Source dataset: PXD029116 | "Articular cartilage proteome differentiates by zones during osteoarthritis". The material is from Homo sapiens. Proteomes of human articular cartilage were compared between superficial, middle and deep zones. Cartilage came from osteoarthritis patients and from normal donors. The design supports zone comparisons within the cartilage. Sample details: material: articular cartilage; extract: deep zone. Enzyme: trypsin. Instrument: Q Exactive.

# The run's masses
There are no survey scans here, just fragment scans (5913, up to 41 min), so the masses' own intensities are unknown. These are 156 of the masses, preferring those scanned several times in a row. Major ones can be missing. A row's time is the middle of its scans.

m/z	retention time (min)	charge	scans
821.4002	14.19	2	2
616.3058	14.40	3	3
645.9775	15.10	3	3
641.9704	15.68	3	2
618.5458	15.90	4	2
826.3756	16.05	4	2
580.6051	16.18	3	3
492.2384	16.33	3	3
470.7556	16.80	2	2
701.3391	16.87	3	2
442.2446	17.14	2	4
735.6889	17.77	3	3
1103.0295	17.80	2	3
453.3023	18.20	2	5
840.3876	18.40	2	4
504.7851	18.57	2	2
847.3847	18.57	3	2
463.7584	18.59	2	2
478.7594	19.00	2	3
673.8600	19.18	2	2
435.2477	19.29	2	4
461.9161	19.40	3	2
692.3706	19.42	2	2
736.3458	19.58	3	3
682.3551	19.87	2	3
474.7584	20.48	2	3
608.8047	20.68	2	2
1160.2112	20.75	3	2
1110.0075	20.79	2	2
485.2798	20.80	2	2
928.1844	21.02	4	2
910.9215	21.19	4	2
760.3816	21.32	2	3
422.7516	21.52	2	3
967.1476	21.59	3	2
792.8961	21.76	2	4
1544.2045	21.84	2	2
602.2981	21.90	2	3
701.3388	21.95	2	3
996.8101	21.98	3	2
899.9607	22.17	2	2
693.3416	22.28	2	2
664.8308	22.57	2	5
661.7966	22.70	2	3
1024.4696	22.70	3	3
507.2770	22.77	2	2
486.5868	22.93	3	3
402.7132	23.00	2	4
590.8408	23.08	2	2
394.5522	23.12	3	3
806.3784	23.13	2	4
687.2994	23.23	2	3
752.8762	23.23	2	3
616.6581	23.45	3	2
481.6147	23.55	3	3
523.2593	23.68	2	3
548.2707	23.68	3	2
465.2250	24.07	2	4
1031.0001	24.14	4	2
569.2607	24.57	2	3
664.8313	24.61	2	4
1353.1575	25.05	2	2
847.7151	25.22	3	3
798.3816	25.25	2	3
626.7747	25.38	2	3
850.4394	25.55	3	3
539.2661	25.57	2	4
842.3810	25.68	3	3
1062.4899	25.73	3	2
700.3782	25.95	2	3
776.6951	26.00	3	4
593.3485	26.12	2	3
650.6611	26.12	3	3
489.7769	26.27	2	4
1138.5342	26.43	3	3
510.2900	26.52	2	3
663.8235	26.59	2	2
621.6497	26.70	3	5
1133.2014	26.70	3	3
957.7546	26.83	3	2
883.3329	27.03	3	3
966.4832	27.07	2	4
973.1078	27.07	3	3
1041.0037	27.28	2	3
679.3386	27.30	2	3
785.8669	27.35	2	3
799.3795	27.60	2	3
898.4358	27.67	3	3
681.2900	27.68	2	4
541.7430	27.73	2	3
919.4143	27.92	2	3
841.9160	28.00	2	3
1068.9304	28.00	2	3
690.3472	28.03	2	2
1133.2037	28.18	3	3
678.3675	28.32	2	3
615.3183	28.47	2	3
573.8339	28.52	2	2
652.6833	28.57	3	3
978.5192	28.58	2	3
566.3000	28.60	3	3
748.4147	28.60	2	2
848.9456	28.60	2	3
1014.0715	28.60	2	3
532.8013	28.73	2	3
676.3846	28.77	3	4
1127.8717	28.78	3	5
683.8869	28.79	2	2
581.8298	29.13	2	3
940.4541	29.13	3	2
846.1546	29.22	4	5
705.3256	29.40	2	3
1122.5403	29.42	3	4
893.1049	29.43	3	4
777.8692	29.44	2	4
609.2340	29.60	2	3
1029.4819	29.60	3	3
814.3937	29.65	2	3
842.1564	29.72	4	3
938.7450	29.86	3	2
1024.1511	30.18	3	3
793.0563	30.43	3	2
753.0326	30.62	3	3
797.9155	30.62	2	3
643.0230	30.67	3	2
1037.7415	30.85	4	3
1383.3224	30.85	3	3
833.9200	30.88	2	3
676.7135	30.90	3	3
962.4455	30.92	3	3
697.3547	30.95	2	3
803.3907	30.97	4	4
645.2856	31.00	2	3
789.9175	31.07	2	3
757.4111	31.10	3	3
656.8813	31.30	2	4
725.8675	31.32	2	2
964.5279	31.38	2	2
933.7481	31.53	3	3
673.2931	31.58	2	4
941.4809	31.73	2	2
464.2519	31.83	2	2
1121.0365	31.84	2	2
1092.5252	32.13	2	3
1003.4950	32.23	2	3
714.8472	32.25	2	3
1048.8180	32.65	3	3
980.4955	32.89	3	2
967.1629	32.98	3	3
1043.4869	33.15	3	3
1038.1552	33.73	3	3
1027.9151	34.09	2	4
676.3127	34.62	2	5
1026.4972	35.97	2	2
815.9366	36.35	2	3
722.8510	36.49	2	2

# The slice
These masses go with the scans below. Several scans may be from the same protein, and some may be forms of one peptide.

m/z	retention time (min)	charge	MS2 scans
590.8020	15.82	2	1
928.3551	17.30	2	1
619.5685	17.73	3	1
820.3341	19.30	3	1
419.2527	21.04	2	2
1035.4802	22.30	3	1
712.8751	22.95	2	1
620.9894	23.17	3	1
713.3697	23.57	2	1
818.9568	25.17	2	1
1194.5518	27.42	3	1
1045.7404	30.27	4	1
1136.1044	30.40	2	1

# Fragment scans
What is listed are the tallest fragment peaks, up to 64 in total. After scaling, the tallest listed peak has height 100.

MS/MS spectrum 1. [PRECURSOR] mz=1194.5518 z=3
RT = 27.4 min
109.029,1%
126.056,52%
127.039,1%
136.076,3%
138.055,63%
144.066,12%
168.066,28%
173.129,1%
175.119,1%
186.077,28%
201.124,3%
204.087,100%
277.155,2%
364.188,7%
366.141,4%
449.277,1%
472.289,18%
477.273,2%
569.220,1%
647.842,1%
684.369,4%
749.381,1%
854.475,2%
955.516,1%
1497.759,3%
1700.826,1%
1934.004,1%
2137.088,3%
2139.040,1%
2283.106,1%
Proposed peptides:
1. TVYLYPNQTGLPDPLSR, glycosylated (about 1648 Da of glycan, composition uncertain) (90%)
Protein: Aggrecan core protein (ACAN, P16112)
Fragment annotation:
175.119: y1
472.289: y4
684.369: y6
854.475: y8
955.516: y9
647.842: y12^2
201.124: b2
364.188: b3
477.273: b4
173.129: a2
449.277: a4
138.055: ox HexNAc fragment
144.066: ox HexNAc fragment
168.066: ox HexNAc-2H2O
186.077: ox HexNAc-H2O
204.087: ox HexNAc
366.141: ox HexHexNAc
1934.004: Y0
2137.088: Y1
277.155: internal-YL
136.076: imm Y

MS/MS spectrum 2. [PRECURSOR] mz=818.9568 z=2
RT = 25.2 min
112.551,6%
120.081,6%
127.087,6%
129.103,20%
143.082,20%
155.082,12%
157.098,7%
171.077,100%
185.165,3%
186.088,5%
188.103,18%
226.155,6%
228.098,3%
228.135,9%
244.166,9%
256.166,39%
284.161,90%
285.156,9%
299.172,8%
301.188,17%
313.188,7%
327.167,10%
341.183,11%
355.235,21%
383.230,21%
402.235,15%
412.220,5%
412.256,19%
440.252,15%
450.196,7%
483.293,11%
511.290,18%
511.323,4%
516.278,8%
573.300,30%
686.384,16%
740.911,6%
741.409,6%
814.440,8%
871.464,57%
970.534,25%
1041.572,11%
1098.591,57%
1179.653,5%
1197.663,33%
Proposed peptides:
1. GVP(ox)GIVGAVGQIGNTGPK (75%)
2. something unlisted (25%)
Protein: Collagen alpha-2(IX) chain (COL9A2, Q14055), if the peptide is right
Fragment annotation:
244.166: y2
301.188: y3
402.235: y4
516.278: y5
573.300: y6
686.384: y7
814.440: y8
871.464: y9
970.534: y10
1041.572: y11
1098.591: y12
1197.663: y13
740.911: y16^2
157.098: b2
327.167: b4
440.252: b5
226.155: y2-H2O
284.161: y3-NH3
1179.653: y13-H2O
129.103: a2
299.172: a4
412.256: a5
127.087: internal-GP-CO
143.082: internal-P(ox)G-CO
155.082: internal-GP
171.077: internal-P(ox)G
186.088: internal-GQ
228.135: internal-VGA
285.156: internal-VGQ
383.230: internal-VP(ox)GI
511.290: internal-P(ox)GIVGA
741.409: y16^2 M+1

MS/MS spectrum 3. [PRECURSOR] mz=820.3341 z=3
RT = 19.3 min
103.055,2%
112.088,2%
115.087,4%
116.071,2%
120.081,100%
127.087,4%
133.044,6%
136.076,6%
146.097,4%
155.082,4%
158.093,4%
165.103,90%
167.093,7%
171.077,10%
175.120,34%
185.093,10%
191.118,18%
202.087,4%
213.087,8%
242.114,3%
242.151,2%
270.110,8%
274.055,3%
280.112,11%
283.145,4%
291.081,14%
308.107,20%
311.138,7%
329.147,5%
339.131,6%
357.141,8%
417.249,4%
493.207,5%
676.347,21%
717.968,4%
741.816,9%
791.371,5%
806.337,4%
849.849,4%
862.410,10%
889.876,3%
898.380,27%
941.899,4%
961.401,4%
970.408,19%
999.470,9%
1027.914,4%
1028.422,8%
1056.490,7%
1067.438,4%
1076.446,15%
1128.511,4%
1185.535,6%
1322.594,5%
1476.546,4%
Proposed peptides:
1. FC(cam)PDGSPSEC(cam)H(cam)EHADC(cam)VLER (35%)
2. FC(cam)PDGSPSEC(cam)HEH(cam)ADC(cam)VLER (35%)
3. something unlisted (30%)
Same sequence; the site is what is uncertain.
Protein: Cartilage oligomeric matrix protein (COMP, P49747), if the peptide is right
Fragment annotation (best match):
175.120: y1
417.249: y3
676.347: y5
791.371: y6
862.410: y7
999.470: y8
1128.511: y9
1322.594: y10
741.816: y11^2
806.337: y12^2
849.849: y13^2
898.380: y14^2
941.899: y15^2
970.408: y16^2
1027.914: y17^2
1076.446: y18^2
717.968: y18^3
308.107: b2
158.093: y1-NH3
961.401: y16-H2O^2
1067.438: y18-H2O^2
280.112: a2
185.093: internal-SP
213.087: internal-PD
242.114: internal-GSP
270.110: internal-PDG
329.147: internal-GSPS
357.141: internal-PDGS
112.088: imm R-NH3
120.081: imm F
133.044: imm C(cam)
1028.422: y17^2 M+1

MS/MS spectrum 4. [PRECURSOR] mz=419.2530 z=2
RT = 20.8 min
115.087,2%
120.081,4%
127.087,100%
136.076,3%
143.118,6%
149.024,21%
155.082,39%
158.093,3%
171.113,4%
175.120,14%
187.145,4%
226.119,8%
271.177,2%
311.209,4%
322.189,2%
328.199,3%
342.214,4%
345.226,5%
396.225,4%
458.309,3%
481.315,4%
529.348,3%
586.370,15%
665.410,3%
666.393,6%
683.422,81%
Proposed peptides:
1. GPPGALGLR (99%)
Protein: Collagen alpha-1(IX) chain (COL9A1, P20849)
Fragment annotation:
175.120: y1
345.226: y3
458.309: y4
529.348: y5
586.370: y6
683.422: y7
342.214: y7^2
155.082: b2
158.093: y1-NH3
271.177: y2-NH3
328.199: y3-NH3
666.393: y7-NH3
127.087: a2
143.118: internal-LG-CO
171.113: internal-LG
226.119: internal-PGA
396.225: internal-PGALG

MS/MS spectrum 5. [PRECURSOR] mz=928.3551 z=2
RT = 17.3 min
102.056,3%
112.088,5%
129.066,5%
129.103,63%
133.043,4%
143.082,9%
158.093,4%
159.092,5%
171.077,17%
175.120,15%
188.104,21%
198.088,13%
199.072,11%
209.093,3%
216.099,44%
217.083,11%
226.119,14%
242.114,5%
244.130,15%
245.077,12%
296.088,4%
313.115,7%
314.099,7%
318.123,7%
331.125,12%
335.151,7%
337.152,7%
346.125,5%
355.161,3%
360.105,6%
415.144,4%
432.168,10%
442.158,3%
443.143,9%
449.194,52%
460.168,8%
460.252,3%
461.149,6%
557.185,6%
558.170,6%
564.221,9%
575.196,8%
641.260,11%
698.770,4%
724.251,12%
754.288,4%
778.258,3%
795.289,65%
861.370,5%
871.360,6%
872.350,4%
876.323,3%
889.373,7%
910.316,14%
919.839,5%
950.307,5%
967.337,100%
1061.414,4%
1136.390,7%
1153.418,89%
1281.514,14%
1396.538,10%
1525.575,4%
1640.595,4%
Proposed peptides:
1. NTDEDKWGDAC(cam)DNC(cam)R (99%)
Protein: Cartilage oligomeric matrix protein (COMP, P49747)
Fragment annotation:
175.120: y1
335.151: y2
449.194: y3
564.221: y4
724.251: y5
795.289: y6
910.316: y7
967.337: y8
1153.418: y9
1281.514: y10
641.260: y10^2
1396.538: y11
698.770: y11^2
1525.575: y12
216.099: b2
331.125: b3
460.168: b4
575.196: b5
889.373: b7
1061.414: b9
158.093: y1-NH3
318.123: y2-NH3
432.168: y3-NH3
778.258: y6-NH3
950.307: y8-NH3
1136.390: y9-NH3
754.288: y12-H2O^2
198.088: b2-H2O
199.072: b2-NH3
313.115: b3-H2O
314.099: b3-NH3
442.158: b4-H2O
443.143: b4-NH3
557.185: b5-H2O
558.170: b5-NH3
871.360: b7-H2O
872.350: b7-NH3
188.104: a2
861.370: a7
919.839: prec-NH3^2
217.083: internal-TD
244.130: internal-DK
245.077: internal-DE
346.125: internal-TDE
360.105: internal-DED
461.149: internal-TDED
102.056: imm E
112.088: imm R-NH3
133.043: imm C(cam)
159.092: imm W

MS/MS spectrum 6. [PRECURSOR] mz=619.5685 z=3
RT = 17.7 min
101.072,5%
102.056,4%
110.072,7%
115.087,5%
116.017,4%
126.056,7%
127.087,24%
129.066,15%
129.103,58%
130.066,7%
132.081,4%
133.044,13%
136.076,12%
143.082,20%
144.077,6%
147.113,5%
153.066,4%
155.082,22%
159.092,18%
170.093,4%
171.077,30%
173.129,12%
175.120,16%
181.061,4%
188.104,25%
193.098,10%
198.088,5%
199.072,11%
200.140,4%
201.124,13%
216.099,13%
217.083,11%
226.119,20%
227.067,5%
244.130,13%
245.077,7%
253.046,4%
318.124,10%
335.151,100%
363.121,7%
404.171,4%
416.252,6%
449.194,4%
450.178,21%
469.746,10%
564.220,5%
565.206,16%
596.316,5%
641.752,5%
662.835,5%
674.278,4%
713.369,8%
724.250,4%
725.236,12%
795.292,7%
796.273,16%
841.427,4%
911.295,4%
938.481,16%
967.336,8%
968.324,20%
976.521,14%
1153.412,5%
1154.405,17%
Compared with scan 5, the neutral mass is about 0.99 Da heavier. Recurring here: that scan's b2, y1 and y2. Moved by the same mass: scan 5's y3 to 450.178, y4 to 565.206, y5 to 725.236, y6 to 796.273, y7 to 911.295.
Proposed peptides:
1. NTDEDKWGDAC(cam)DN(deam)C(cam)R (99%)
Protein: Cartilage oligomeric matrix protein (COMP, P49747)
Fragment annotation:
175.120: y1
335.151: y2
450.178: y3
565.206: y4
725.236: y5
363.121: y5^2
796.273: y6
911.295: y7
968.324: y8
1154.405: y9
641.752: y10^2
216.099: b2
318.124: y2-NH3
198.088: b2-H2O
199.072: b2-NH3
188.104: a2
217.083: internal-TD
227.067: internal-DE-H2O
244.130: internal-DK
245.077: internal-DE
102.056: imm E
133.044: imm C(cam)
159.092: imm W

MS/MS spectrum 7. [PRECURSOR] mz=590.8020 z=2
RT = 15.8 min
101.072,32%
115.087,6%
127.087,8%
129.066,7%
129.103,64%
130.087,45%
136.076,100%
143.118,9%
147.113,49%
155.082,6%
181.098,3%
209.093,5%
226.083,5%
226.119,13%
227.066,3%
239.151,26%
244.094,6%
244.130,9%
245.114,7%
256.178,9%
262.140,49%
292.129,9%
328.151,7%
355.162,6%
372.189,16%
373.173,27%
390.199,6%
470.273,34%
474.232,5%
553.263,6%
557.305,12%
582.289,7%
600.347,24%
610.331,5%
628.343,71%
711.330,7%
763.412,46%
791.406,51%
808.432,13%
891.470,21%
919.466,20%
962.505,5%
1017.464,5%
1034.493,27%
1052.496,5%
Proposed peptides:
1. VRVN(deam)SAYQDK (98%)
Protein: Aggrecan core protein (ACAN, P16112)
Fragment annotation:
147.113: y1
262.140: y2
390.199: y3
553.263: y4
711.330: y6
256.178: b2
470.273: b4
557.305: b5
628.343: b6
791.406: b7
919.466: b8
1034.493: b9
129.103: y1-H2O
130.087: y1-NH3
244.130: y2-H2O
245.114: y2-NH3
372.189: y3-H2O
373.173: y3-NH3
239.151: b2-NH3
610.331: b6-H2O
1017.464: b9-NH3
600.347: a6
763.412: a7
891.470: a8
582.289: prec-NH3^2
244.094: internal-QD
292.129: internal-YQ
101.072: imm Q
136.076: imm Y

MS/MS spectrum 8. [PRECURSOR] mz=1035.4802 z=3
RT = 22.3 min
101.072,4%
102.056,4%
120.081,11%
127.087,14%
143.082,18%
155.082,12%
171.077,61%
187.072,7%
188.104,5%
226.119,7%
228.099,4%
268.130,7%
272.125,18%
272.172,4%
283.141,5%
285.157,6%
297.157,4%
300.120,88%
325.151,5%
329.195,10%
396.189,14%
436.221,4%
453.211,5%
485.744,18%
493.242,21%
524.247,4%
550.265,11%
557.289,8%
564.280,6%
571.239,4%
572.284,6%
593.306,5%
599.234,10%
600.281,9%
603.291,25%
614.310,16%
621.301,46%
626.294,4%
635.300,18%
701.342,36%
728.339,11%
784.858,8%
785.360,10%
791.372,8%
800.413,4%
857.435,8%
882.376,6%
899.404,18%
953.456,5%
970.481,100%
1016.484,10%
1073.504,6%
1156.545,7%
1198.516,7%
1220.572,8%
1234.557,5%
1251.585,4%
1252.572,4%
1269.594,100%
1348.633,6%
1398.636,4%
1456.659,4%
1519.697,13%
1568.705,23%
Proposed peptides: unidentified

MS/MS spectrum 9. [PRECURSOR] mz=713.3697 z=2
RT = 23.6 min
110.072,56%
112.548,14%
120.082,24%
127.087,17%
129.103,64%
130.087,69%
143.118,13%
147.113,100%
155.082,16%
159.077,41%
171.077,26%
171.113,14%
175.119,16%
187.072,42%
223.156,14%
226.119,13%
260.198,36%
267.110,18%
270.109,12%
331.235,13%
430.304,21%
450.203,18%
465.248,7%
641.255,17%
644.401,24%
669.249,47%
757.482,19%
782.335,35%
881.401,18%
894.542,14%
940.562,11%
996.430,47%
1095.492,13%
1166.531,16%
Proposed peptides:
1. DATDQ(deam)HIVDVALK (98%)
Protein: Collagen alpha-2(IX) chain (COL9A2, Q14055)
Fragment annotation:
147.113: y1
260.198: y2
331.235: y3
430.304: y4
644.401: y6
757.482: y7
894.542: y8
187.072: b2
669.249: b6
782.335: b7
881.401: b8
996.430: b9
1095.492: b10
1166.531: b11
129.103: y1-H2O
130.087: y1-NH3
270.109: b3-H2O
159.077: a2
641.255: a6
143.118: internal-VA-CO
171.113: internal-VA
267.110: internal-Q(deam)H
465.248: internal-HIVD
110.072: imm H

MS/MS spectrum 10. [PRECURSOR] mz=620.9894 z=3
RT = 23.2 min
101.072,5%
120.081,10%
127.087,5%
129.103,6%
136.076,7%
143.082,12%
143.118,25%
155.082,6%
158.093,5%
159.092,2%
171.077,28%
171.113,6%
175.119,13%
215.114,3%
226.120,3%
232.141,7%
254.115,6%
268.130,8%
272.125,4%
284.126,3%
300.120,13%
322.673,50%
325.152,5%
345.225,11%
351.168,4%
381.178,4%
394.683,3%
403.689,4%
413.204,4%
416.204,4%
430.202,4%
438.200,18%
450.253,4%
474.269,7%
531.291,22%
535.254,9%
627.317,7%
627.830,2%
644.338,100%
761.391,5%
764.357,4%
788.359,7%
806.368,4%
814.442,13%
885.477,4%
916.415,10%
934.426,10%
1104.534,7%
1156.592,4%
Proposed peptides:
1. GIP(ox)GPP(ox)GPP(ox)GTAGLP(ox)GELGR (55%)
2. something unlisted (45%)
Protein: Collagen alpha-1(IX) chain (COL9A1, P20849), if the peptide is right
Fragment annotation:
175.119: y1
232.141: y2
345.225: y3
474.269: y4
531.291: y5
644.338: y6
322.673: y6^2
814.442: y8
885.477: y9
1156.592: y12
171.113: b2
1104.534: b13
158.093: y1-NH3
215.114: y2-NH3
143.118: a2
127.087: internal-GP-CO
143.082: internal-P(ox)G-CO
155.082: internal-GP
171.077: internal-P(ox)G
254.115: internal-P(ox)GT-H2O
268.130: internal-P(ox)GP
272.125: internal-P(ox)GT
300.120: internal-P(ox)GE
325.152: internal-GPP(ox)G
381.178: internal-P(ox)GPP(ox)
413.204: internal-LP(ox)GE
438.200: internal-P(ox)GPP(ox)G
535.254: internal-P(ox)GPP(ox)GP

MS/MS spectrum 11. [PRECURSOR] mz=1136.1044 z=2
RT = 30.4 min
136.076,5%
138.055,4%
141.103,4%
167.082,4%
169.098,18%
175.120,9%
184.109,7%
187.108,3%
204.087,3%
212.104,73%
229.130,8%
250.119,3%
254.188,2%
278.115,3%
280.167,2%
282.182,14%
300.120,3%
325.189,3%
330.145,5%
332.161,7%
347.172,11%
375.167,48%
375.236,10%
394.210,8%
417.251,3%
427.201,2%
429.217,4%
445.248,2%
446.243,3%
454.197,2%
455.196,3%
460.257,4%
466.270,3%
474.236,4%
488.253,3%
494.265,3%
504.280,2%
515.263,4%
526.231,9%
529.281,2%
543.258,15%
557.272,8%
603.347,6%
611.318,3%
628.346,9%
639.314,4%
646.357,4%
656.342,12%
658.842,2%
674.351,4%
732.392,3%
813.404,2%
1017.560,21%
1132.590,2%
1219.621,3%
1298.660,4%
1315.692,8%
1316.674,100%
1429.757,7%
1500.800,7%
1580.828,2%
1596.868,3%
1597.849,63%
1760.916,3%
Proposed peptides:
1. VSLPNYPAIPSDATLEVQ(deam)SLR (99%)
Protein: Aggrecan core protein (ACAN, P16112)
Fragment annotation:
175.120: y1
375.236: y3
504.280: y4
603.347: y5
732.392: y6
1017.560: y9
1132.590: y10
1219.621: y11
1316.674: y12
658.842: y12^2
1429.757: y13
1500.800: y14
1597.849: y15
1760.916: y16
187.108: b2
674.351: b6
1298.660: y12-H2O
1580.828: y15-NH3
169.098: b2-H2O
282.182: b3-H2O
494.265: b5-NH3
656.342: b6-H2O
646.357: a6
184.109: internal-PN-CO
212.104: internal-PN
250.119: internal-NY-CO
278.115: internal-NY
300.120: internal-PSD
325.189: internal-LPN
332.161: internal-YPA
375.167: internal-PNY
445.248: internal-YPAI
466.270: internal-PAIPS
488.253: internal-LPNY
543.258: internal-PNYPA
136.076: imm Y

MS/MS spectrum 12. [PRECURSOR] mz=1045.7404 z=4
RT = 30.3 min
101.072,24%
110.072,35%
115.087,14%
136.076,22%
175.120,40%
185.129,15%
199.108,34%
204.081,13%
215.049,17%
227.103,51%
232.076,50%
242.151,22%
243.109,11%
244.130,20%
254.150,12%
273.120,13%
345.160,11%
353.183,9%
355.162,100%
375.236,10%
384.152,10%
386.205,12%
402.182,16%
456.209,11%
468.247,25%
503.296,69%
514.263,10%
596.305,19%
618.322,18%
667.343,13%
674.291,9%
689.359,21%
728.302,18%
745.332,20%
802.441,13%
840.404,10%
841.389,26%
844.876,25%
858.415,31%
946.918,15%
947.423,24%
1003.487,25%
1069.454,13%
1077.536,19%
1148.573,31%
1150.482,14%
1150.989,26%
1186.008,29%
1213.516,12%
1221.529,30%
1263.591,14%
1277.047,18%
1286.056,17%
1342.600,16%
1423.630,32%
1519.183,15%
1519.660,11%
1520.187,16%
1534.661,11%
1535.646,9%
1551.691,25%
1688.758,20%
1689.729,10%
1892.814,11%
Proposed peptides:
1. AC(cam)LQNSAIIATPEQLQAAYEDGFHQC(cam)DAGW(diox)LADQTVR (90%)
Protein: Aggrecan core protein (ACAN, P16112)
Fragment annotation:
175.120: y1
375.236: y3
503.296: y4
618.322: y5
689.359: y6
802.441: y7
1077.536: y9
1148.573: y10
1263.591: y11
1423.630: y12
1551.691: y13
1688.758: y14
844.876: y14^2
946.918: y16^2
1150.482: y19^2
1186.008: y20^2
1221.529: y21^2
1519.183: y26^2
232.076: b2
345.160: b3
674.291: b6
745.332: b7
858.415: b8
1003.487: y8-NH3
1534.661: y13-NH3
1277.047: y22-NH3^2
728.302: b7-NH3
840.404: b8-H2O
841.389: b8-NH3
204.081: a2
185.129: internal-AI
199.108: internal-TP
227.103: internal-PE
242.151: internal-LQ
243.109: internal-QN
273.120: internal-NSA
355.162: internal-PEQ
386.205: internal-NSAI
402.182: internal-C(cam)LQ
456.209: internal-TPEQ
468.247: internal-PEQL
596.305: internal-PEQLQ
667.343: internal-PEQLQA
101.072: imm Q
110.072: imm H
136.076: imm Y
947.423: y16^2 M+1
1150.989: y19^2 M+1

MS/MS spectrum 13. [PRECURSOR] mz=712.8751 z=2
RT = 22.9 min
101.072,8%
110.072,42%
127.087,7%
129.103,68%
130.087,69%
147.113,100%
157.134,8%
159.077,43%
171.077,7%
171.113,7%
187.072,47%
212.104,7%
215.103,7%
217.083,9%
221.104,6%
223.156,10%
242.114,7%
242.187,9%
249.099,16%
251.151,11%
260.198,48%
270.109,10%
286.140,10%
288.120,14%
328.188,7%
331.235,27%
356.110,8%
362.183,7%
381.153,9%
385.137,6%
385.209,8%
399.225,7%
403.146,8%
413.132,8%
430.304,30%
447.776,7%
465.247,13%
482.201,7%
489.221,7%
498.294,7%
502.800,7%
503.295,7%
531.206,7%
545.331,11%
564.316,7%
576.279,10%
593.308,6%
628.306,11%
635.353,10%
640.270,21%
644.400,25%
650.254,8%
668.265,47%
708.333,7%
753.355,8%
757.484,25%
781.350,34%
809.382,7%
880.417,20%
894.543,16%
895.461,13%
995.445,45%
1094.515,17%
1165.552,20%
Compared with scan 9, the neutral mass is about 0.99 Da lighter. Shared peaks include that scan's b2, y1, y2, y3, y4, y6, y7 and y8. Moved by the same mass: scan 9's b6 to 668.265, b7 to 781.350, b8 to 880.417, b9 to 995.445, b10 to 1094.515.
Proposed peptides:
1. DATDQHIVDVALK (99%)
Protein: Collagen alpha-2(IX) chain (COL9A2, Q14055)
Fragment annotation:
147.113: y1
260.198: y2
331.235: y3
430.304: y4
545.331: y5
644.400: y6
757.484: y7
894.543: y8
447.776: y8^2
187.072: b2
288.120: b3
403.146: b4
531.206: b5
668.265: b6
781.350: b7
880.417: b8
995.445: b9
1094.515: b10
1165.552: b11
129.103: y1-H2O
130.087: y1-NH3
242.187: y2-H2O
502.800: y9-H2O^2
503.295: y9-NH3^2
270.109: b3-H2O
385.137: b4-H2O
650.254: b6-H2O
489.221: b9-H2O^2
159.077: a2
640.270: a6
753.355: a7
171.113: internal-VA
215.103: internal-VD
217.083: internal-TD
223.156: internal-HI-CO
251.151: internal-HI
286.140: internal-DVA
328.188: internal-IVD
381.153: internal-DQH
385.209: internal-VDVA
399.225: internal-DVAL
465.247: internal-HIVD
482.201: internal-TDQH
101.072: imm Q
110.072: imm H

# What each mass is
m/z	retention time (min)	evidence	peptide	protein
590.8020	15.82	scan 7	VRVN(deam)SAYQDK	ACAN
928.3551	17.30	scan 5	NTDEDKWGDAC(cam)DNC(cam)R	COMP
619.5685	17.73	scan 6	NTDEDKWGDAC(cam)DN(deam)C(cam)R	COMP
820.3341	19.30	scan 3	FC(cam)PDGSPSEC(cam)H(cam)EHADC(cam)VLER (only a guess)	COMP, if the peptide is right
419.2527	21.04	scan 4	GPPGALGLR	COL9A1
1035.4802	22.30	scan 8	unassigned	-
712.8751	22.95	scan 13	DATDQHIVDVALK	COL9A2
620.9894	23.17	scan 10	GIP(ox)GPP(ox)GPP(ox)GTAGLP(ox)GELGR (uncertain)	COL9A1, if the peptide is right
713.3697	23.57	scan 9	DATDQ(deam)HIVDVALK	COL9A2
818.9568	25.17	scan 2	GVP(ox)GIVGAVGQIGNTGPK (uncertain)	COL9A2, if the peptide is right
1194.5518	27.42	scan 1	TVYLYPNQTGLPDPLSR with an N-glycan of about 1648 Da, composition not settled	ACAN
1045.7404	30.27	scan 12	AC(cam)LQNSAIIATPEQLQAAYEDGFHQC(cam)DAGW(diox)LADQTVR	ACAN
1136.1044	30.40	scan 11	VSLPNYPAIPSDATLEVQ(deam)SLR	ACAN

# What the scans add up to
- Scans 1, 7, 11 and 12: 4 peptides of Aggrecan core protein (ACAN, P16112). These scans cover residues 94-124, 174-210 and 652-668 of its 2530 residues.